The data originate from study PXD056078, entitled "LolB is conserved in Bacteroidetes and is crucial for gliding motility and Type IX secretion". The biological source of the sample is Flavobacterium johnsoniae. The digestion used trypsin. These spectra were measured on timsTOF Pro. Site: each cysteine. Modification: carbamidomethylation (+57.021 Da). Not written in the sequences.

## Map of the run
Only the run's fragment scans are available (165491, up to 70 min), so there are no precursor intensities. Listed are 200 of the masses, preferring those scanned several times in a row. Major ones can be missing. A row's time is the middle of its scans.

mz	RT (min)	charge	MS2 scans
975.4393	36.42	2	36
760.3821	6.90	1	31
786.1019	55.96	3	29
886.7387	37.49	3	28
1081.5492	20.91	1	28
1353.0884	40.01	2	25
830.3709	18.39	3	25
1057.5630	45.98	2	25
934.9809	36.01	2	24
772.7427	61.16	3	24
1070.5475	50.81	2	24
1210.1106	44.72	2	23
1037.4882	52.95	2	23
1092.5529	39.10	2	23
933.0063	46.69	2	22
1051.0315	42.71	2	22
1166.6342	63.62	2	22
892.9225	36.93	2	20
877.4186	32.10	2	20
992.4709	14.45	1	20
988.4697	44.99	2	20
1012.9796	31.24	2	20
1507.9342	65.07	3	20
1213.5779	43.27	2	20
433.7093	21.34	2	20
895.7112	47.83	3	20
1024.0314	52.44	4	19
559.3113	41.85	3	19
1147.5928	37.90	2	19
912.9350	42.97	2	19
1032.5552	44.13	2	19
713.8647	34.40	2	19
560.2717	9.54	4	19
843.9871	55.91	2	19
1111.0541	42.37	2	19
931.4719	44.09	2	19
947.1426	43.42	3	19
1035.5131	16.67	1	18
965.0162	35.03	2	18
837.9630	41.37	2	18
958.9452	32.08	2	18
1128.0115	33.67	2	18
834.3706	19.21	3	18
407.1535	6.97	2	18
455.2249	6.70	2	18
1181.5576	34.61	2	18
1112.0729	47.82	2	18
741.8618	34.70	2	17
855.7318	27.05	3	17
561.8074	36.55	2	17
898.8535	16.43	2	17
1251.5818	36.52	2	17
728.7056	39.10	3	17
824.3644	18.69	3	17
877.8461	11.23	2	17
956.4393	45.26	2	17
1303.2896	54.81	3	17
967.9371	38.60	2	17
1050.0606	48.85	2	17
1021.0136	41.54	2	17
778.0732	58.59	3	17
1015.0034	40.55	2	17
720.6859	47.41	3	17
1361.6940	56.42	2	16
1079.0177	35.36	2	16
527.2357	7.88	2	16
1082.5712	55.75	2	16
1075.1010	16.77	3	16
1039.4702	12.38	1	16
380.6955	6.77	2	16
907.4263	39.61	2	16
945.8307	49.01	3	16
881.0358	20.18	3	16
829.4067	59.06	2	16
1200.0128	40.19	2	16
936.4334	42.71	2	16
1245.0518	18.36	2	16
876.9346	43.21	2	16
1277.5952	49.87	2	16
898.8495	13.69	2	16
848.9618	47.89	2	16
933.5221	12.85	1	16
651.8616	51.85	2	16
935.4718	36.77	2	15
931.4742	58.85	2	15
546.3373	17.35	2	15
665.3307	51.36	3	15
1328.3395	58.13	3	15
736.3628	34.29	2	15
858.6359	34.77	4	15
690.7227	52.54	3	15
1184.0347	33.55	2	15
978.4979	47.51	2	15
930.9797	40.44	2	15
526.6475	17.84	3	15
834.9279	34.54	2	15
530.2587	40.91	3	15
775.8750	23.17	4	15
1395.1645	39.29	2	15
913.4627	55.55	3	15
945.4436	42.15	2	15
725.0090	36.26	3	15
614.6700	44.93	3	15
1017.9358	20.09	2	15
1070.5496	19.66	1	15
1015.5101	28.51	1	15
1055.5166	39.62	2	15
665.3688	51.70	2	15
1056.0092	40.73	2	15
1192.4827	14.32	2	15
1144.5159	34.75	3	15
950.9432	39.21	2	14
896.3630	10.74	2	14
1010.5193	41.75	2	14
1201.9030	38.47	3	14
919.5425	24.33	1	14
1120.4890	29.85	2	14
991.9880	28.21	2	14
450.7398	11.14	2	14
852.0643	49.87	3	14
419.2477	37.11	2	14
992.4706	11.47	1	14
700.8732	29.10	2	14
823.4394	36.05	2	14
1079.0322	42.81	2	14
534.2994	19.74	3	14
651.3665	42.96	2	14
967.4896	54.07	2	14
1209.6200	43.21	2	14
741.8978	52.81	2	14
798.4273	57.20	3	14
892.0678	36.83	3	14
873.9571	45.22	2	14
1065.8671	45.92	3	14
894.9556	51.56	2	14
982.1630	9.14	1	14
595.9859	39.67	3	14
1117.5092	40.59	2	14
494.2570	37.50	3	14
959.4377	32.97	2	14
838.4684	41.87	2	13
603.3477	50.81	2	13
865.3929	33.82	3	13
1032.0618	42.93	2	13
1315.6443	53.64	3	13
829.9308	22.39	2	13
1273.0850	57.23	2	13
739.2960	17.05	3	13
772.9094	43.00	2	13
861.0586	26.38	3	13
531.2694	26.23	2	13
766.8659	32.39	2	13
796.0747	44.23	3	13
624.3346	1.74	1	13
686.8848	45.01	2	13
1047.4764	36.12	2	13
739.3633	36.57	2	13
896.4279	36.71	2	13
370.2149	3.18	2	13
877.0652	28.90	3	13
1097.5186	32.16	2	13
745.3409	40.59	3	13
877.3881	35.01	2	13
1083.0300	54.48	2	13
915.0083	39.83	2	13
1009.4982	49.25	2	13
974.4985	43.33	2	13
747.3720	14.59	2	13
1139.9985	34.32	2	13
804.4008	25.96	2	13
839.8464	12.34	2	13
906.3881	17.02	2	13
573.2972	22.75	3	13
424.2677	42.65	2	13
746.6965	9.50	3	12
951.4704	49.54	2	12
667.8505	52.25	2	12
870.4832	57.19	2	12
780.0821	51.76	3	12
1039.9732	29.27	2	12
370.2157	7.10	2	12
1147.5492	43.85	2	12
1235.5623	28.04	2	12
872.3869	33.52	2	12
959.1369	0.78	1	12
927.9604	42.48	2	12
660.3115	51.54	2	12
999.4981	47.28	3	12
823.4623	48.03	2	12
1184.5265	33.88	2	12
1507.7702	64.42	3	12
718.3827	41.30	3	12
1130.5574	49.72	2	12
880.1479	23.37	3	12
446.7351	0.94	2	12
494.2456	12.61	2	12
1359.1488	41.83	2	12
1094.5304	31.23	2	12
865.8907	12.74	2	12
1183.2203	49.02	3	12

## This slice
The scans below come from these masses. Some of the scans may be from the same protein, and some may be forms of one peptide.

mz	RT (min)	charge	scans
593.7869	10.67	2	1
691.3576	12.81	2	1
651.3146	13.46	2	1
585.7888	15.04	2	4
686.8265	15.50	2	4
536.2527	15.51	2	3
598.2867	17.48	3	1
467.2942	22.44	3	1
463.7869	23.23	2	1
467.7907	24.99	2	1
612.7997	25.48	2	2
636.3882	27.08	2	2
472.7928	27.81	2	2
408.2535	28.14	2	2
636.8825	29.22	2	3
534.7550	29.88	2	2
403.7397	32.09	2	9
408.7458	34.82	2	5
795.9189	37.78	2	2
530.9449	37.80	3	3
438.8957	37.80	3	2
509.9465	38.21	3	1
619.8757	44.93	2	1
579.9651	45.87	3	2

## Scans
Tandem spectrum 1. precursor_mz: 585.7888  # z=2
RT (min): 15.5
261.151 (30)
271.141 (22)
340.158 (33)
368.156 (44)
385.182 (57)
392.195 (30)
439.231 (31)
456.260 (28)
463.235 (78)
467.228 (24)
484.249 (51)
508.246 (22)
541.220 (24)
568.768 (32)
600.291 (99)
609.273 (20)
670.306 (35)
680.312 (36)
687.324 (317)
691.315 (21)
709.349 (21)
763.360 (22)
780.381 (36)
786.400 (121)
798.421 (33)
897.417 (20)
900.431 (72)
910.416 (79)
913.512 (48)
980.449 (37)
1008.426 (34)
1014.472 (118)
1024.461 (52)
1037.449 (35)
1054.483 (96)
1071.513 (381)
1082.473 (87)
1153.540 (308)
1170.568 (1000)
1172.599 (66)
First choice: VGNNVSHAMNK
Estimated confidence: very high
Next best: n/a
Assignments:
261.151 (30) y2
271.141 (22) b3
340.158 (33) n/a
368.156 (44) b4-17
385.182 (57) b4
392.195 (30) y3
439.231 (31) n/a
456.260 (28) n/a
463.235 (78) y4
467.228 (24) b5-17
484.249 (51) b5
508.246 (22) n/a
541.220 (24) n/a
568.768 (32) n/a
600.291 (99) y5
609.273 (20) n/a
670.306 (35) y6-17
680.312 (36) n/a
687.324 (317) y6
691.315 (21) b7-17
709.349 (21) n/a
763.360 (22) n/a
780.381 (36) n/a
786.400 (121) y7
798.421 (33) n/a
897.417 (20) n/a
900.431 (72) y8
910.416 (79) b9
913.512 (48) n/a
980.449 (37) n/a
1008.426 (34) n/a
1014.472 (118) y9
1024.461 (52) b10
1037.449 (35) n/a
1054.483 (96) y10-17
1071.513 (381) y10
1082.473 (87) n/a
1153.540 (308) n/a
1170.568 (1000) precursor
1172.599 (66) n/a

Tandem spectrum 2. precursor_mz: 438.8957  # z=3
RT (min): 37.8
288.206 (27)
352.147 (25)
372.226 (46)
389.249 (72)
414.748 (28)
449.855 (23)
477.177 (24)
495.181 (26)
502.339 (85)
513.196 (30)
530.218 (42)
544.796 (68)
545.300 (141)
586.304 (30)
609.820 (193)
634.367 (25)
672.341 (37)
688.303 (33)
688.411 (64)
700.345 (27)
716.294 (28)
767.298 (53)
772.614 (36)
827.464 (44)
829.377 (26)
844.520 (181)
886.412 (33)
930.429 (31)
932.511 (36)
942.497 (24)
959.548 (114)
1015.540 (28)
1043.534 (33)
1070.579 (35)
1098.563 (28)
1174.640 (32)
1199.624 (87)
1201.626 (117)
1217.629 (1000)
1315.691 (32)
First choice: PEEDRWITLR
Estimated confidence: very high
Next best: n/a
Assignments:
288.206 (27) y2
352.147 (25) n/a
372.226 (46) y3-17
389.249 (72) y3
414.748 (28) n/a
449.855 (23) n/a
477.177 (24) n/a
495.181 (26) n/a
502.339 (85) y4
513.196 (30) n/a
530.218 (42) n/a
544.796 (68) y8^2
545.300 (141) n/a
586.304 (30) n/a
609.820 (193) n/a
634.367 (25) n/a
672.341 (37) n/a
688.303 (33) n/a
688.411 (64) y5
700.345 (27) n/a
716.294 (28) n/a
767.298 (53) n/a
772.614 (36) n/a
827.464 (44) n/a
829.377 (26) n/a
844.520 (181) y6
886.412 (33) n/a
930.429 (31) n/a
932.511 (36) n/a
942.497 (24) y7-17
959.548 (114) y7
1015.540 (28) n/a
1043.534 (33) n/a
1070.579 (35) y8-18
1098.563 (28) n/a
1174.640 (32) n/a
1199.624 (87) y9-18
1201.626 (117) n/a
1217.629 (1000) y9
1315.691 (32) n/a

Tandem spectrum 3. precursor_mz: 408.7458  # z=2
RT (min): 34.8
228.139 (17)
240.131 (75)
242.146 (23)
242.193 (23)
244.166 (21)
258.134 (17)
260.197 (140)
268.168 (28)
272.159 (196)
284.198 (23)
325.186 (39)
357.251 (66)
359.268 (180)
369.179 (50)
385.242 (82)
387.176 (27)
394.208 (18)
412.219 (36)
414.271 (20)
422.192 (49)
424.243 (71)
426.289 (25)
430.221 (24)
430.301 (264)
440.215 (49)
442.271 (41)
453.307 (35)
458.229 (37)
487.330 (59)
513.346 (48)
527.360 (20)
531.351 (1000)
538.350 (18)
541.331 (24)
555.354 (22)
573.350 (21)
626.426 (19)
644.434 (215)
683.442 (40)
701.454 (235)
First choice: N[+0.9840]GITAVLK
Estimated confidence: very high
Next best: n/a
Assignments:
228.139 (17) n/a
240.131 (75) n/a
242.146 (23) n/a
242.193 (23) n/a
244.166 (21) n/a
258.134 (17) n/a
260.197 (140) y2
268.168 (28) n/a
272.159 (196) int. GIT
284.198 (23) int. AVL
325.186 (39) n/a
357.251 (66) n/a
359.268 (180) y3
369.179 (50) b4-18
385.242 (82) int. ITAV
387.176 (27) n/a
394.208 (18) n/a
412.219 (36) n/a
414.271 (20) n/a
422.192 (49) n/a
424.243 (71) n/a
426.289 (25) n/a
430.221 (24) n/a
430.301 (264) y4
440.215 (49) b5-18
442.271 (41) n/a
453.307 (35) n/a
458.229 (37) b5
487.330 (59) n/a
513.346 (48) y5-18
527.360 (20) n/a
531.351 (1000) y5
538.350 (18) n/a
541.331 (24) n/a
555.354 (22) n/a
573.350 (21) n/a
626.426 (19) y6-18
644.434 (215) y6
683.442 (40) y7-18
701.454 (235) y7

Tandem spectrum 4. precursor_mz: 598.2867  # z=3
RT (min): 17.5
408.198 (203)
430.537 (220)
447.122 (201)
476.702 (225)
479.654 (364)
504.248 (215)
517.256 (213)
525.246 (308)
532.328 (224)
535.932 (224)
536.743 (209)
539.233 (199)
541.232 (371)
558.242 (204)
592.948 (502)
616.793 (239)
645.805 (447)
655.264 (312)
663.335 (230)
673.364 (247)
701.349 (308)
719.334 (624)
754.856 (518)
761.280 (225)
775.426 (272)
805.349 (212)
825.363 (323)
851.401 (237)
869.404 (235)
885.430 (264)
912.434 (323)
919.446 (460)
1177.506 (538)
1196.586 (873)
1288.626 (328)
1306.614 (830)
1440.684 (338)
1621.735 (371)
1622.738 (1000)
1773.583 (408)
First choice: no confident match

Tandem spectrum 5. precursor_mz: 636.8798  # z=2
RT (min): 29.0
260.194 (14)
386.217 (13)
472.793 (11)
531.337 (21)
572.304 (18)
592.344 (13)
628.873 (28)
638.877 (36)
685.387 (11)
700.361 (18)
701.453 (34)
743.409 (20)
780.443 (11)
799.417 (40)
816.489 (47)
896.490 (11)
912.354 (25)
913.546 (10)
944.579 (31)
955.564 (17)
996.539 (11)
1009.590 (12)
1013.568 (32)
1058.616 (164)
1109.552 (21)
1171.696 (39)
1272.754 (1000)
First choice: TINKN[+0.9840]GITAVLK
Estimated confidence: very high
Next best: n/a
Assignments:
260.194 (14) y2
386.217 (13) n/a
472.793 (11) y9^2
531.337 (21) n/a
572.304 (18) b5
592.344 (13) n/a
628.873 (28) n/a
638.877 (36) n/a
685.387 (11) n/a
700.361 (18) n/a
701.453 (34) y7
743.409 (20) n/a
780.443 (11) n/a
799.417 (40) n/a
816.489 (47) y8
896.490 (11) b9-18
912.354 (25) n/a
913.546 (10) n/a
944.579 (31) y9
955.564 (17) n/a
996.539 (11) b10-17
1009.590 (12) n/a
1013.568 (32) b10
1058.616 (164) y10
1109.552 (21) n/a
1171.696 (39) y11
1272.754 (1000) precursor

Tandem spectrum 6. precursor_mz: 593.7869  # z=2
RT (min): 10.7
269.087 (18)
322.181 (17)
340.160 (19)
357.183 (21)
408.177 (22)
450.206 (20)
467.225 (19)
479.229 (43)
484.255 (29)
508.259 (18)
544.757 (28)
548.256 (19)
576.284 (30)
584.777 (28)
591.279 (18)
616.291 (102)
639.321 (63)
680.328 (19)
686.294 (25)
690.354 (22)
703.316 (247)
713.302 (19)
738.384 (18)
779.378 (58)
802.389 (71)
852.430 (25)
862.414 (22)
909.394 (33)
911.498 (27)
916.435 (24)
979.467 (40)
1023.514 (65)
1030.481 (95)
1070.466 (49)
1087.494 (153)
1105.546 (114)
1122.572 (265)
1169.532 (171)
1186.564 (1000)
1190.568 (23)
Against scan 1, this peptide measures about 16.00 Da heavier. Shared peaks include scan 1's b5. Shifted by that mass: scan 1's y4 to 479.229, y5 to 616.291, y6 to 703.316, y7 to 802.389, y8 to 916.435.
First choice: VGNNVSHAM[+15.9949]NK
Estimated confidence: very high
Next best: n/a
Assignments:
269.087 (18) n/a
322.181 (17) n/a
340.160 (19) n/a
357.183 (21) n/a
408.177 (22) n/a
450.206 (20) y8-17^2
467.225 (19) b5-17
479.229 (43) y4
484.255 (29) b5
508.259 (18) n/a
544.757 (28) n/a
548.256 (19) n/a
576.284 (30) n/a
584.777 (28) precursor-18^2
591.279 (18) n/a
616.291 (102) y5
639.321 (63) y6-64
680.328 (19) n/a
686.294 (25) y6-17
690.354 (22) n/a
703.316 (247) y6
713.302 (19) n/a
738.384 (18) n/a
779.378 (58) b8
802.389 (71) y7
852.430 (25) y8-64
862.414 (22) b9-64
909.394 (33) b9-17
911.498 (27) n/a
916.435 (24) y8
979.467 (40) n/a
1023.514 (65) n/a
1030.481 (95) y9
1070.466 (49) y10-17
1087.494 (153) y10
1105.546 (114) n/a
1122.572 (265) n/a
1169.532 (171) n/a
1186.564 (1000) precursor
1190.568 (23) n/a

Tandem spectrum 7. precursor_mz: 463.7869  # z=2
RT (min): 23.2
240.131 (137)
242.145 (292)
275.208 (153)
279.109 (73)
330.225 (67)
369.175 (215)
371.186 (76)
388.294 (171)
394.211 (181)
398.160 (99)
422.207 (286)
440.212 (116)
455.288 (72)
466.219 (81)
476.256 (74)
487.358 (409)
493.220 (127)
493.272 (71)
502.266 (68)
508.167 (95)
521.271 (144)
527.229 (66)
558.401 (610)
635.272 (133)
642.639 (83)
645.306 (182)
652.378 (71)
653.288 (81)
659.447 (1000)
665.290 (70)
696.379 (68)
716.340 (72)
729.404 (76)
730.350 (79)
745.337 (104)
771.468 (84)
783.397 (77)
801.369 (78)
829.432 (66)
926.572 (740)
First choice: N[-17.0265]GITAVLKK
Estimated confidence: moderate
Next best: n/a
Assignments:
240.131 (137) a3
242.145 (292) n/a
275.208 (153) y2
279.109 (73) n/a
330.225 (67) y6^2
369.175 (215) b4
371.186 (76) n/a
388.294 (171) y3
394.211 (181) n/a
398.160 (99) n/a
422.207 (286) b5-18
440.212 (116) b5
455.288 (72) n/a
466.219 (81) n/a
476.256 (74) n/a
487.358 (409) y4
493.220 (127) n/a
493.272 (71) n/a
502.266 (68) n/a
508.167 (95) n/a
521.271 (144) b6-18
527.229 (66) n/a
558.401 (610) y5
635.272 (133) n/a
642.639 (83) n/a
645.306 (182) n/a
652.378 (71) b7
653.288 (81) n/a
659.447 (1000) y6
665.290 (70) n/a
696.379 (68) n/a
716.340 (72) n/a
729.404 (76) n/a
730.350 (79) n/a
745.337 (104) n/a
771.468 (84) n/a
783.397 (77) n/a
801.369 (78) n/a
829.432 (66) n/a
926.572 (740) precursor

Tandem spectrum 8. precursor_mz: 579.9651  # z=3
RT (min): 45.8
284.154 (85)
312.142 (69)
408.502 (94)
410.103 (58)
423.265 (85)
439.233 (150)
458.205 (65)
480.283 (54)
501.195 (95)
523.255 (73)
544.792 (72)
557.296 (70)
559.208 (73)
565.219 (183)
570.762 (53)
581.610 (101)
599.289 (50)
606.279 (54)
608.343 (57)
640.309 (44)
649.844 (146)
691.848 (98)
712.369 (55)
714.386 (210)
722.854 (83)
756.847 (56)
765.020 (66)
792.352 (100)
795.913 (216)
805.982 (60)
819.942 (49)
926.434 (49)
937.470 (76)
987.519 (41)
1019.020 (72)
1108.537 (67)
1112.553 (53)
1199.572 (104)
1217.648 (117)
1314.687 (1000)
First choice: FYLPEEDRWITLR
Estimated confidence: high
Next best: n/a
Assignments:
284.154 (85) n/a
312.142 (69) n/a
408.502 (94) n/a
410.103 (58) n/a
423.265 (85) n/a
439.233 (150) n/a
458.205 (65) n/a
480.283 (54) y7^2
501.195 (95) n/a
523.255 (73) n/a
544.792 (72) y8^2
557.296 (70) n/a
559.208 (73) n/a
565.219 (183) n/a
570.762 (53) n/a
581.610 (101) n/a
599.289 (50) n/a
606.279 (54) n/a
608.343 (57) n/a
640.309 (44) n/a
649.844 (146) n/a
691.848 (98) n/a
712.369 (55) n/a
714.386 (210) y11^2
722.854 (83) n/a
756.847 (56) n/a
765.020 (66) n/a
792.352 (100) n/a
795.913 (216) y12^2
805.982 (60) n/a
819.942 (49) n/a
926.434 (49) n/a
937.470 (76) n/a
987.519 (41) n/a
1019.020 (72) n/a
1108.537 (67) n/a
1112.553 (53) n/a
1199.572 (104) n/a
1217.648 (117) y9
1314.687 (1000) y10

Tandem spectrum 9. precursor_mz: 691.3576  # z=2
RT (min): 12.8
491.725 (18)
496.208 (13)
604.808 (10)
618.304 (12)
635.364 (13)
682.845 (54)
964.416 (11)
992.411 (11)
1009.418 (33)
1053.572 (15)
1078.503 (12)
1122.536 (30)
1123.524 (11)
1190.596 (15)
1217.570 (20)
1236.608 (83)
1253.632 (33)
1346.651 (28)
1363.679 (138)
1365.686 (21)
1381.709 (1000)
First choice: QAEEEREHLLK
Estimated confidence: moderate
Next best: n/a
Assignments:
491.725 (18) n/a
496.208 (13) b8-18^2
604.808 (10) n/a
618.304 (12) b10^2
635.364 (13) n/a
682.845 (54) precursor-17^2
964.416 (11) n/a
992.411 (11) b8-17
1009.418 (33) b8
1053.572 (15) y8
1078.503 (12) n/a
1122.536 (30) b9
1123.524 (11) n/a
1190.596 (15) n/a
1217.570 (20) b10-18
1236.608 (83) y10-17
1253.632 (33) y10
1346.651 (28) n/a
1363.679 (138) n/a
1365.686 (21) n/a
1381.709 (1000) precursor

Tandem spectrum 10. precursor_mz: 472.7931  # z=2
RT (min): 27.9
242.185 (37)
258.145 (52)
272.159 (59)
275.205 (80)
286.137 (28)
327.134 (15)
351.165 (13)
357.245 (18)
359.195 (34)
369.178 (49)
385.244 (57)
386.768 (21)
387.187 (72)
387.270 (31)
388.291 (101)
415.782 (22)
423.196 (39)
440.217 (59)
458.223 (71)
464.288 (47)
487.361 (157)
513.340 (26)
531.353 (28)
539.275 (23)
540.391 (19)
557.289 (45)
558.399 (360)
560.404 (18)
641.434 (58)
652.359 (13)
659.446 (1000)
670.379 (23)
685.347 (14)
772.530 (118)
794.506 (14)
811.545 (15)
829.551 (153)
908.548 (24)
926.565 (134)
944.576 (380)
Against scan 3, the neutral mass is about 128.09 Da heavier. Recurring here: scan 3's b5. Shifted by that mass: scan 3's y2 to 388.291 (y3 here), y3 to 487.361 (y4 here), y4 to 558.399 (y5 here), y5 to 659.446 (y6 here), y6 to 772.530 (y7 here).
First choice: N[+0.9840]GITAVLKK
Estimated confidence: very high
Next best: n/a
Assignments:
242.185 (37) int. LK
258.145 (52) a3
272.159 (59) int. GIT
275.205 (80) y2
286.137 (28) b3
327.134 (15) n/a
351.165 (13) n/a
357.245 (18) n/a
359.195 (34) a4
369.178 (49) b4-18
385.244 (57) int. ITAV
386.768 (21) y7^2
387.187 (72) b4
387.270 (31) n/a
388.291 (101) y3
415.782 (22) n/a
423.196 (39) n/a
440.217 (59) b5-18
458.223 (71) b5
464.288 (47) n/a
487.361 (157) y4
513.340 (26) n/a
531.353 (28) n/a
539.275 (23) b6-18
540.391 (19) n/a
557.289 (45) b6
558.399 (360) y5
560.404 (18) n/a
641.434 (58) y6-18
652.359 (13) b7-18
659.446 (1000) y6
670.379 (23) b7
685.347 (14) n/a
772.530 (118) y7
794.506 (14) n/a
811.545 (15) y8-18
829.551 (153) y8
908.548 (24) n/a
926.565 (134) n/a
944.576 (380) precursor

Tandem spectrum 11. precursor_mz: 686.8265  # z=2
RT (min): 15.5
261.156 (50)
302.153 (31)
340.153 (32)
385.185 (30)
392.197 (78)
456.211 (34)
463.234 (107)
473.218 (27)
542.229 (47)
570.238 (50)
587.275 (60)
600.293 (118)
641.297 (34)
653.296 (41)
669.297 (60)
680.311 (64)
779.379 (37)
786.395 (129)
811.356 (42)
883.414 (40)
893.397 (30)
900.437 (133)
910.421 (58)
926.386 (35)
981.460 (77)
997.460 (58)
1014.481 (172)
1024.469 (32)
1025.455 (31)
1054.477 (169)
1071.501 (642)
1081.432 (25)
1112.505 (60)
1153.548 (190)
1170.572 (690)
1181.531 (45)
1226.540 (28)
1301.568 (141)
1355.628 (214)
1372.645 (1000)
Relative to scan 1, the neutral mass is about 202.08 Da heavier. Shared peaks include scan 1's y2, y3, y4, y5, y7, y8, y9 and y10. Shifted by that mass: that scan's b3 to 473.218 (b5 here), b9 to 1112.505 (b11 here), b10 to 1226.540 (b12 here).
First choice: AMVGNNVSHAMNK
Estimated confidence: very high
Next best: n/a
Assignments:
261.156 (50) y2
302.153 (31) b3
340.153 (32) n/a
385.185 (30) y7-17^2
392.197 (78) y3
456.211 (34) n/a
463.234 (107) y4
473.218 (27) b5
542.229 (47) n/a
570.238 (50) b6-17
587.275 (60) n/a
600.293 (118) y5
641.297 (34) n/a
653.296 (41) n/a
669.297 (60) b7-17
680.311 (64) n/a
779.379 (37) n/a
786.395 (129) y7
811.356 (42) n/a
883.414 (40) y8-17
893.397 (30) b9-17
900.437 (133) y8
910.421 (58) b9
926.386 (35) n/a
981.460 (77) b10
997.460 (58) y9-17
1014.481 (172) y9
1024.469 (32) n/a
1025.455 (31) n/a
1054.477 (169) y10-17
1071.501 (642) y10
1081.432 (25) n/a
1112.505 (60) b11
1153.548 (190) y11-17
1170.572 (690) y11
1181.531 (45) n/a
1226.540 (28) b12
1301.568 (141) n/a
1355.628 (214) n/a
1372.645 (1000) precursor

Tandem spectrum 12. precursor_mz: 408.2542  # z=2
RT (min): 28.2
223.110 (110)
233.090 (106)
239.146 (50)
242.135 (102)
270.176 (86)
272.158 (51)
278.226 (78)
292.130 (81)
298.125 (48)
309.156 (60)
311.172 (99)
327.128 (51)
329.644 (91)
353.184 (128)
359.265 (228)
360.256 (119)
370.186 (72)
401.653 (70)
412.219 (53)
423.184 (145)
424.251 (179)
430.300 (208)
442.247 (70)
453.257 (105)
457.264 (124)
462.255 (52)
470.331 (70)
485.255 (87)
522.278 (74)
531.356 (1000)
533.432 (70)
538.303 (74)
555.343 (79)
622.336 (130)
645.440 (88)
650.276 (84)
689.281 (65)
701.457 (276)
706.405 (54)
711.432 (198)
Against scan 3, this peptide measures about 0.98 Da lighter. Shared peaks include scan 3's y3, y4, y5 and y7.
First choice: NGITAVLK
Estimated confidence: very high
Next best: n/a
Assignments:
223.110 (110) n/a
233.090 (106) n/a
239.146 (50) n/a
242.135 (102) n/a
270.176 (86) n/a
272.158 (51) int. GIT
278.226 (78) n/a
292.130 (81) n/a
298.125 (48) n/a
309.156 (60) n/a
311.172 (99) n/a
327.128 (51) n/a
329.644 (91) n/a
353.184 (128) n/a
359.265 (228) y3
360.256 (119) n/a
370.186 (72) n/a
401.653 (70) n/a
412.219 (53) n/a
423.184 (145) n/a
424.251 (179) n/a
430.300 (208) y4
442.247 (70) n/a
453.257 (105) n/a
457.264 (124) n/a
462.255 (52) n/a
470.331 (70) n/a
485.255 (87) n/a
522.278 (74) n/a
531.356 (1000) y5
533.432 (70) n/a
538.303 (74) b6-18
555.343 (79) n/a
622.336 (130) n/a
645.440 (88) n/a
650.276 (84) n/a
689.281 (65) n/a
701.457 (276) y7
706.405 (54) n/a
711.432 (198) n/a

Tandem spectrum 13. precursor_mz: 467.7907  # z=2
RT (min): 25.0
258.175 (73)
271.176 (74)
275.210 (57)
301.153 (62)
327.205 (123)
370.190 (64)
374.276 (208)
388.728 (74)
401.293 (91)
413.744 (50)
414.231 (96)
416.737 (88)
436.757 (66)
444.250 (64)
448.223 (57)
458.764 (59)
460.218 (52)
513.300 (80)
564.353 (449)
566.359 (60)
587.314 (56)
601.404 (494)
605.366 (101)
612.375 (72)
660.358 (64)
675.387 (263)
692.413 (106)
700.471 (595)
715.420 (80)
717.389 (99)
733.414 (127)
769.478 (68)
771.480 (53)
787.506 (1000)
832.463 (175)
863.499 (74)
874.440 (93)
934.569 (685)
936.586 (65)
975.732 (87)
First choice: FSVNLVKK
Estimated confidence: very high
Next best: n/a
Assignments:
258.175 (73) n/a
271.176 (74) n/a
275.210 (57) y2
301.153 (62) int. SVN
327.205 (123) int. VNL
370.190 (64) n/a
374.276 (208) y3
388.728 (74) n/a
401.293 (91) n/a
413.744 (50) n/a
414.231 (96) n/a
416.737 (88) n/a
436.757 (66) n/a
444.250 (64) n/a
448.223 (57) b4
458.764 (59) n/a
460.218 (52) n/a
513.300 (80) n/a
564.353 (449) n/a
566.359 (60) n/a
587.314 (56) n/a
601.404 (494) y5
605.366 (101) n/a
612.375 (72) n/a
660.358 (64) n/a
675.387 (263) n/a
692.413 (106) n/a
700.471 (595) y6
715.420 (80) n/a
717.389 (99) n/a
733.414 (127) n/a
769.478 (68) n/a
771.480 (53) n/a
787.506 (1000) y7
832.463 (175) n/a
863.499 (74) n/a
874.440 (93) n/a
934.569 (685) precursor
936.586 (65) n/a
975.732 (87) n/a

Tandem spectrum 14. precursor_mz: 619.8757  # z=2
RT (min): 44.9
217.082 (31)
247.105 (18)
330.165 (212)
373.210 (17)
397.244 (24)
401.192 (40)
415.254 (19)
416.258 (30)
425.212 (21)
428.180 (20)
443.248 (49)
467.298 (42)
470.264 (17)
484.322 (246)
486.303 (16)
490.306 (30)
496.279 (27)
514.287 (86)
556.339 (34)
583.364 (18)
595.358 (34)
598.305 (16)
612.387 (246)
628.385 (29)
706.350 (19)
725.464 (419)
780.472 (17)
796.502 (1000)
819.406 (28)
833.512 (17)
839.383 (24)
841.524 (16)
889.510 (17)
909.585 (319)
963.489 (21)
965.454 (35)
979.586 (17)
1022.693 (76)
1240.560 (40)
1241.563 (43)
First choice: TDLIAIQPLVR
Estimated confidence: moderate
Next best: n/a
Assignments:
217.082 (31) b2
247.105 (18) n/a
330.165 (212) b3
373.210 (17) n/a
397.244 (24) n/a
401.192 (40) n/a
415.254 (19) a4
416.258 (30) n/a
425.212 (21) n/a
428.180 (20) n/a
443.248 (49) b4
467.298 (42) y4-17
470.264 (17) n/a
484.322 (246) y4
486.303 (16) n/a
490.306 (30) n/a
496.279 (27) b5-18
514.287 (86) b5
556.339 (34) n/a
583.364 (18) n/a
595.358 (34) y5-17
598.305 (16) n/a
612.387 (246) y5
628.385 (29) n/a
706.350 (19) n/a
725.464 (419) y6
780.472 (17) n/a
796.502 (1000) y7
819.406 (28) n/a
833.512 (17) n/a
839.383 (24) n/a
841.524 (16) n/a
889.510 (17) n/a
909.585 (319) y8
963.489 (21) n/a
965.454 (35) n/a
979.586 (17) n/a
1022.693 (76) n/a
1240.560 (40) n/a
1241.563 (43) n/a

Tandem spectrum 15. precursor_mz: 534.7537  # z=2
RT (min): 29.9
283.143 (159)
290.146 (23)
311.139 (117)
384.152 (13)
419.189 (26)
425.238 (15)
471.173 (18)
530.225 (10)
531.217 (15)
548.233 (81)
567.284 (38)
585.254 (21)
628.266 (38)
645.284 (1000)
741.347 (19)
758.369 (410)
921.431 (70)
First choice: FYLPEEDR
Estimated confidence: very high
Next best: n/a
Assignments:
283.143 (159) a2
290.146 (23) y2
311.139 (117) b2
384.152 (13) n/a
419.189 (26) y3
425.238 (15) n/a
471.173 (18) int. PEED
530.225 (10) y4-18
531.217 (15) n/a
548.233 (81) y4
567.284 (38) n/a
585.254 (21) n/a
628.266 (38) n/a
645.284 (1000) y5
741.347 (19) y6-17
758.369 (410) y6
921.431 (70) y7

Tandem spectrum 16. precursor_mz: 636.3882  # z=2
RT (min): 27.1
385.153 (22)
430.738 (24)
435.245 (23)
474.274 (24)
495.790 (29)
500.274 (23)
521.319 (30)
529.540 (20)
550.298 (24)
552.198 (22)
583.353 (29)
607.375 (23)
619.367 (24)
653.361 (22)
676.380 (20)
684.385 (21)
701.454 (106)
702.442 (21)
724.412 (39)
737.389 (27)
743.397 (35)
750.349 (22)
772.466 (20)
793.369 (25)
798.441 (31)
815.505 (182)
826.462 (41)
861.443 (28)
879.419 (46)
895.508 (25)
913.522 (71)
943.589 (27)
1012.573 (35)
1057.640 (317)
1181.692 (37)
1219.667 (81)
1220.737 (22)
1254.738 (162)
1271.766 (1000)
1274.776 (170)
Compared with scan 5, the neutral mass is about 0.98 Da lighter. Shared peaks include scan 5's y7. Shifted by that mass: that scan's b10 to 1012.573, y8 to 815.505, y9 to 943.589, y10 to 1057.640.
First choice: TINKNGITAVLK
Estimated confidence: very high
Next best: n/a
Assignments:
385.153 (22) n/a
430.738 (24) n/a
435.245 (23) n/a
474.274 (24) n/a
495.790 (29) n/a
500.274 (23) n/a
521.319 (30) n/a
529.540 (20) n/a
550.298 (24) n/a
552.198 (22) n/a
583.353 (29) n/a
607.375 (23) n/a
619.367 (24) n/a
653.361 (22) n/a
676.380 (20) n/a
684.385 (21) n/a
701.454 (106) y7
702.442 (21) n/a
724.412 (39) b7-17
737.389 (27) n/a
743.397 (35) n/a
750.349 (22) n/a
772.466 (20) n/a
793.369 (25) n/a
798.441 (31) n/a
815.505 (182) y8
826.462 (41) n/a
861.443 (28) n/a
879.419 (46) n/a
895.508 (25) b9-18
913.522 (71) b9
943.589 (27) y9
1012.573 (35) b10
1057.640 (317) y10
1181.692 (37) n/a
1219.667 (81) n/a
1220.737 (22) n/a
1254.738 (162) n/a
1271.766 (1000) precursor
1274.776 (170) n/a

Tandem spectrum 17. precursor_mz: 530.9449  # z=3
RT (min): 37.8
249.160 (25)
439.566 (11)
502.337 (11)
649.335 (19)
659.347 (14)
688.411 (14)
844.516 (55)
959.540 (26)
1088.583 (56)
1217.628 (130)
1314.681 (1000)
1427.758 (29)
Relative to scan 2, the neutral mass is about 276.15 Da heavier. Shared peaks include that scan's y4, y5, y6, y7 and y9.
First choice: YLPEEDRWITLR
Estimated confidence: very high
Next best: n/a
Assignments:
249.160 (25) a2
439.566 (11) n/a
502.337 (11) y4
649.335 (19) y10-17^2
659.347 (14) n/a
688.411 (14) y5
844.516 (55) y6
959.540 (26) y7
1088.583 (56) y8
1217.628 (130) y9
1314.681 (1000) y10
1427.758 (29) y11

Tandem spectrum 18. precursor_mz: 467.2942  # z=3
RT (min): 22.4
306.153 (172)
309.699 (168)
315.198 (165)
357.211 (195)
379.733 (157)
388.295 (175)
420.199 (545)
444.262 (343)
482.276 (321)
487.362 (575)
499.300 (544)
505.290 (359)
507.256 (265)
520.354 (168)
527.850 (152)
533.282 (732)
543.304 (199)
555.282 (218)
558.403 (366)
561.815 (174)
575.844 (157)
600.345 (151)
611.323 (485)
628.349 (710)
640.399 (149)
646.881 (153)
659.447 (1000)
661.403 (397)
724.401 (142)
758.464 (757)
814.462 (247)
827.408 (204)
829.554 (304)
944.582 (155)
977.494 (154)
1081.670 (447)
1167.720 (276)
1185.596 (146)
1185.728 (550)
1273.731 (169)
Against scan 10, the neutral mass is about 455.29 Da heavier. The peaks in common include scan 10's y3, y4, y5, y6 and y8.
First choice: TINKNGITAVLKK
Estimated confidence: very high
Next best: n/a
Assignments:
306.153 (172) n/a
309.699 (168) n/a
315.198 (165) n/a
357.211 (195) n/a
379.733 (157) n/a
388.295 (175) y3
420.199 (545) n/a
444.262 (343) n/a
482.276 (321) n/a
487.362 (575) y4
499.300 (544) n/a
505.290 (359) n/a
507.256 (265) n/a
520.354 (168) n/a
527.850 (152) n/a
533.282 (732) n/a
543.304 (199) n/a
555.282 (218) n/a
558.403 (366) y5
561.815 (174) n/a
575.844 (157) n/a
600.345 (151) a6
611.323 (485) b6-17
628.349 (710) b6
640.399 (149) n/a
646.881 (153) n/a
659.447 (1000) y6
661.403 (397) n/a
724.401 (142) b7-17
758.464 (757) n/a
814.462 (247) n/a
827.408 (204) n/a
829.554 (304) y8
944.582 (155) n/a
977.494 (154) n/a
1081.670 (447) n/a
1167.720 (276) y11-18
1185.596 (146) n/a
1185.728 (550) y11
1273.731 (169) n/a

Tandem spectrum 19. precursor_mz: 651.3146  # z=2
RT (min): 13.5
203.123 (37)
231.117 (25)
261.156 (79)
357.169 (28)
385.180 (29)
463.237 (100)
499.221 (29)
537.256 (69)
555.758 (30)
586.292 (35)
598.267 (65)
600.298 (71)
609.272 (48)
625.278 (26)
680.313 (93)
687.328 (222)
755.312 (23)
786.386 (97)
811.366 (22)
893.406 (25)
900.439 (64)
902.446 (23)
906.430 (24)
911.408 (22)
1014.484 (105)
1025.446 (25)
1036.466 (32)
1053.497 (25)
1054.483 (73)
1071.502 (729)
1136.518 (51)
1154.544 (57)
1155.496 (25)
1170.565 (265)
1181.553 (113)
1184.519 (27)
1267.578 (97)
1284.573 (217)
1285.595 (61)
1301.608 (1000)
Compared with scan 11, the neutral mass is about 71.02 Da lighter. Shared peaks include that scan's y2, y4, y5, y7, y8, y9, y10 and y11. Shifted by that mass: that scan's b12 to 1155.496 (b11 here).
First choice: MVGNNVSHAMNK
Estimated confidence: very high
Next best: n/a
Assignments:
203.123 (37) a2
231.117 (25) b2
261.156 (79) y2
357.169 (28) n/a
385.180 (29) n/a
463.237 (100) y4
499.221 (29) n/a
537.256 (69) n/a
555.758 (30) n/a
586.292 (35) n/a
598.267 (65) b6-17
600.298 (71) y5
609.272 (48) n/a
625.278 (26) n/a
680.313 (93) n/a
687.328 (222) y6
755.312 (23) n/a
786.386 (97) y7
811.366 (22) n/a
893.406 (25) b9-17
900.439 (64) y8
902.446 (23) n/a
906.430 (24) n/a
911.408 (22) n/a
1014.484 (105) y9
1025.446 (25) n/a
1036.466 (32) n/a
1053.497 (25) y10-18
1054.483 (73) y10-17
1071.502 (729) y10
1136.518 (51) n/a
1154.544 (57) n/a
1155.496 (25) b11
1170.565 (265) y11
1181.553 (113) n/a
1184.519 (27) n/a
1267.578 (97) n/a
1284.573 (217) n/a
1285.595 (61) n/a
1301.608 (1000) precursor

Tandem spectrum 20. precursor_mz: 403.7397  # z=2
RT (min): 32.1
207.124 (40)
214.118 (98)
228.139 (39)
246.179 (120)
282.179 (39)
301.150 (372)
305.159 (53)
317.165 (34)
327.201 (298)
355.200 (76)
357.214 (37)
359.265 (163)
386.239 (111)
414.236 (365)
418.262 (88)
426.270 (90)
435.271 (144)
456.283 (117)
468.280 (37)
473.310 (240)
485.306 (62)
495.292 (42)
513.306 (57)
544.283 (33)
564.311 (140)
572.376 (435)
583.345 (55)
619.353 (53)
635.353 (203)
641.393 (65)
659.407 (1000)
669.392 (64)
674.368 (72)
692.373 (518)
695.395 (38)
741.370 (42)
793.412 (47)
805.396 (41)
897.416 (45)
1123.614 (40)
Compared with scan 13, the neutral mass is about 128.10 Da lighter. Moved by the same mass: that scan's y3 to 246.179 (y2 here), y5 to 473.310 (y4 here), y6 to 572.376 (y5 here), y7 to 659.407 (y6 here).
First choice: FSVNLVK
Estimated confidence: very high
Next best: n/a
Assignments:
207.124 (40) n/a
214.118 (98) n/a
228.139 (39) n/a
246.179 (120) y2
282.179 (39) n/a
301.150 (372) int. SVN
305.159 (53) n/a
317.165 (34) n/a
327.201 (298) int. VNL
355.200 (76) n/a
357.214 (37) n/a
359.265 (163) y3
386.239 (111) n/a
414.236 (365) int. SVNL
418.262 (88) n/a
426.270 (90) int. VNLV
435.271 (144) n/a
456.283 (117) y4-17
468.280 (37) n/a
473.310 (240) y4
485.306 (62) n/a
495.292 (42) n/a
513.306 (57) n/a
544.283 (33) n/a
564.311 (140) n/a
572.376 (435) y5
583.345 (55) n/a
619.353 (53) n/a
635.353 (203) n/a
641.393 (65) y6-18
659.407 (1000) y6
669.392 (64) n/a
674.368 (72) n/a
692.373 (518) n/a
695.395 (38) n/a
741.370 (42) n/a
793.412 (47) n/a
805.396 (41) n/a
897.416 (45) n/a
1123.614 (40) n/a
Apparently also in the isolation window: LGAELFR, 2+, precursor 403.23. Ions: y3 435.271, y4 564.311, y5 635.353, y6 692.373

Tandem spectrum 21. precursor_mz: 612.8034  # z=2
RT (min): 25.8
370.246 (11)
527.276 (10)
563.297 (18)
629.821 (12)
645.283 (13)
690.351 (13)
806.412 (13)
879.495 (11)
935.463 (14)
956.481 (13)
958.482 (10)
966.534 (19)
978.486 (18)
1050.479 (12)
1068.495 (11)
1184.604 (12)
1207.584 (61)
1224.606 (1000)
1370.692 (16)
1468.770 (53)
First choice: RFYLPEEDR
Estimated confidence: high
Next best: n/a
Assignments:
370.246 (11) n/a
527.276 (10) n/a
563.297 (18) b4-17
629.821 (12) n/a
645.283 (13) y5
690.351 (13) n/a
806.412 (13) b6
879.495 (11) n/a
935.463 (14) b7
956.481 (13) n/a
958.482 (10) n/a
966.534 (19) n/a
978.486 (18) n/a
1050.479 (12) b8
1068.495 (11) y8
1184.604 (12) n/a
1207.584 (61) n/a
1224.606 (1000) n/a
1370.692 (16) n/a
1468.770 (53) n/a

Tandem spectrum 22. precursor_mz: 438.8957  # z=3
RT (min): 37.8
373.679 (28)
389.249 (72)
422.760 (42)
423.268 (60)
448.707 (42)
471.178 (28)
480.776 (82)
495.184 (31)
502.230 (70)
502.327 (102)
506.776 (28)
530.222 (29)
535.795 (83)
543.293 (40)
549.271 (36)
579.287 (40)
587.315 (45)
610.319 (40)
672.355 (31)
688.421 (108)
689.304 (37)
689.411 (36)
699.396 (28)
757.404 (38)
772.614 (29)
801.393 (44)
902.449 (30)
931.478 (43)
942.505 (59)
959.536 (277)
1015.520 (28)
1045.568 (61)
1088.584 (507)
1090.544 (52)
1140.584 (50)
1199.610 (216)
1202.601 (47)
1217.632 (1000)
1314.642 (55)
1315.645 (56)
Same precursor as scan 2 and at about the same time. The peaks in common include that scan's y3, y4, y5, y7 and y9.
First choice: PEEDRWITLR
Estimated confidence: very high
Next best: n/a
Assignments:
373.679 (28) n/a
389.249 (72) y3
422.760 (42) y6^2
423.268 (60) n/a
448.707 (42) n/a
471.178 (28) b4
480.776 (82) n/a
495.184 (31) n/a
502.230 (70) n/a
502.327 (102) y4
506.776 (28) n/a
530.222 (29) int. EEDR
535.795 (83) y8-18^2
543.293 (40) n/a
549.271 (36) n/a
579.287 (40) n/a
587.315 (45) n/a
610.319 (40) n/a
672.355 (31) n/a
688.421 (108) y5
689.304 (37) n/a
689.411 (36) n/a
699.396 (28) n/a
757.404 (38) n/a
772.614 (29) n/a
801.393 (44) n/a
902.449 (30) n/a
931.478 (43) n/a
942.505 (59) y7-17
959.536 (277) y7
1015.520 (28) n/a
1045.568 (61) n/a
1088.584 (507) y8
1090.544 (52) n/a
1140.584 (50) b9
1199.610 (216) y9-18
1202.601 (47) n/a
1217.632 (1000) y9
1314.642 (55) n/a
1315.645 (56) n/a

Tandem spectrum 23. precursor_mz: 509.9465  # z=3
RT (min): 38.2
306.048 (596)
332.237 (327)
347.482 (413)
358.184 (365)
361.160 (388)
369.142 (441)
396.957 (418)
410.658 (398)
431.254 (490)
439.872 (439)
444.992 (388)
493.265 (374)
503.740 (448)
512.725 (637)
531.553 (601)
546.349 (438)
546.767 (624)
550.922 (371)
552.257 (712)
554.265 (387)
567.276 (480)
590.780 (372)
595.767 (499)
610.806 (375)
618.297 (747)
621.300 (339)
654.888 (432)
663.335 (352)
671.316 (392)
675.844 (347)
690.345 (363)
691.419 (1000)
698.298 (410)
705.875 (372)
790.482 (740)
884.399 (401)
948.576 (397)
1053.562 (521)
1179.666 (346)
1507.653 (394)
First choice: TQNAHWVFIGLNK
Estimated confidence: high
Next best: n/a
Assignments:
306.048 (596) n/a
332.237 (327) n/a
347.482 (413) n/a
358.184 (365) n/a
361.160 (388) b6-17^2
369.142 (441) n/a
396.957 (418) n/a
410.658 (398) n/a
431.254 (490) y4
439.872 (439) n/a
444.992 (388) n/a
493.265 (374) n/a
503.740 (448) n/a
512.725 (637) n/a
531.553 (601) n/a
546.349 (438) n/a
546.767 (624) n/a
550.922 (371) n/a
552.257 (712) b5
554.265 (387) n/a
567.276 (480) n/a
590.780 (372) n/a
595.767 (499) n/a
610.806 (375) n/a
618.297 (747) n/a
621.300 (339) n/a
654.888 (432) n/a
663.335 (352) n/a
671.316 (392) n/a
675.844 (347) n/a
690.345 (363) n/a
691.419 (1000) y6
698.298 (410) n/a
705.875 (372) n/a
790.482 (740) y7
884.399 (401) n/a
948.576 (397) n/a
1053.562 (521) n/a
1179.666 (346) n/a
1507.653 (394) n/a

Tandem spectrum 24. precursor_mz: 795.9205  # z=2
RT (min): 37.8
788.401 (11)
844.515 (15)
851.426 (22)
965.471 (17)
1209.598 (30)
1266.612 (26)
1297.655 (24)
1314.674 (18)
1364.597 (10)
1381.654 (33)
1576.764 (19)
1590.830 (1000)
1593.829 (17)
First choice: YLPEEDRWITLR
Estimated confidence: low
Next best: n/a
Assignments:
788.401 (11) n/a
844.515 (15) y6
851.426 (22) n/a
965.471 (17) n/a
1209.598 (30) n/a
1266.612 (26) n/a
1297.655 (24) y10-17
1314.674 (18) y10
1364.597 (10) n/a
1381.654 (33) n/a
1576.764 (19) n/a
1590.830 (1000) precursor
1593.829 (17) n/a

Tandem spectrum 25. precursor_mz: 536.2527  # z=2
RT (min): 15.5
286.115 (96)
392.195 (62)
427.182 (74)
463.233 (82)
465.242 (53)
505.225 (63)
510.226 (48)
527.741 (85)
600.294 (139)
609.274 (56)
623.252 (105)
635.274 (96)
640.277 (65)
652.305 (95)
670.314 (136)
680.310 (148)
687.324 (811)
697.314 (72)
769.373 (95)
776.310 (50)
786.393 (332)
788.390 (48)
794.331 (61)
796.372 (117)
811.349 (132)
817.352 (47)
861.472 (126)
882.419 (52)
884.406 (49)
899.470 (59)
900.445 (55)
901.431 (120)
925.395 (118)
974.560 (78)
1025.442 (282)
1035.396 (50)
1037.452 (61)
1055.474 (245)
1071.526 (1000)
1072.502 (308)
Compared with scan 1, the neutral mass is about 99.07 Da lighter. Shared peaks include scan 1's y3, y4, y5, y6 and y7. Shifted by that mass: scan 1's b4 to 286.115 (b3 here), b9 to 811.349 (b8 here), b10 to 925.395 (b9 here).
First choice: GNNVSHAMNK
Estimated confidence: very high
Next best: n/a
Assignments:
286.115 (96) b3
392.195 (62) y3
427.182 (74) n/a
463.233 (82) y4
465.242 (53) n/a
505.225 (63) n/a
510.226 (48) n/a
527.741 (85) precursor-17^2
600.294 (139) y5
609.274 (56) b6
623.252 (105) n/a
635.274 (96) n/a
640.277 (65) n/a
652.305 (95) n/a
670.314 (136) n/a
680.310 (148) b7
687.324 (811) y6
697.314 (72) n/a
769.373 (95) y7-17
776.310 (50) n/a
786.393 (332) y7
788.390 (48) n/a
794.331 (61) b8-17
796.372 (117) n/a
811.349 (132) b8
817.352 (47) n/a
861.472 (126) n/a
882.419 (52) y8-18
884.406 (49) n/a
899.470 (59) n/a
900.445 (55) n/a
901.431 (120) n/a
925.395 (118) b9
974.560 (78) n/a
1025.442 (282) n/a
1035.396 (50) n/a
1037.452 (61) n/a
1055.474 (245) n/a
1071.526 (1000) n/a
1072.502 (308) n/a

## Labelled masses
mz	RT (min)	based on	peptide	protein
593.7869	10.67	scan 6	VGNNVSHAM[+15.9949]NK	rpmB
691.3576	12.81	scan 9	QAEEEREHLLK (uncertain)	-
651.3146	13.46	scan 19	MVGNNVSHAMNK	rpmB
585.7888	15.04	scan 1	VGNNVSHAMNK	rpmB
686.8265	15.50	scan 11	AMVGNNVSHAMNK	rpmB
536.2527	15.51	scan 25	GNNVSHAMNK	rpmB
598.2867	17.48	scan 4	no label	-
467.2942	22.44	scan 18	TINKNGITAVLKK	rpmB
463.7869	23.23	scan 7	N[-17.0265]GITAVLKK (uncertain)	rpmB, if the peptide is right
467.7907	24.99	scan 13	FSVNLVKK	rpmB
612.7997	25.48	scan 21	RFYLPEEDR	rpmB
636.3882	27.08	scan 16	TINKNGITAVLK	rpmB
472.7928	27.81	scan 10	N[+0.9840]GITAVLKK	rpmB
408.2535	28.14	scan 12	NGITAVLK	rpmB
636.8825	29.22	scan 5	TINKN[+0.9840]GITAVLK	rpmB
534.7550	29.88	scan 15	FYLPEEDR	rpmB
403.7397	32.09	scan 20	FSVNLVK	rpmB
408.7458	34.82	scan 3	N[+0.9840]GITAVLK	rpmB
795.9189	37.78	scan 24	YLPEEDRWITLR (uncertain)	rpmB, if the peptide is right
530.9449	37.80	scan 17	YLPEEDRWITLR	rpmB
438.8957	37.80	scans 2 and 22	PEEDRWITLR	rpmB
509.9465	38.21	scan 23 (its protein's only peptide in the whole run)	TQNAHWVFIGLNK	Polysaccharide biosynthesis protein (A5FL60) (rests on one peptide)
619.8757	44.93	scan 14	TDLIAIQPLVR (uncertain)	-
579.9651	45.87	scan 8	FYLPEEDRWITLR	rpmB

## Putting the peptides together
- Scans 1, 2, 3, 5, 6, 8, 10, 11, 12, 13, 15, 16, 17, 18, 19, 20, 21, 22 and 25: 15 peptides of Large ribosomal subunit protein bL28 (rpmB, A5F9Z1). These scans cover residues 12-24, 29-50 and 58-70 of its 78 residues. Scans 7 and 24 may belong here too.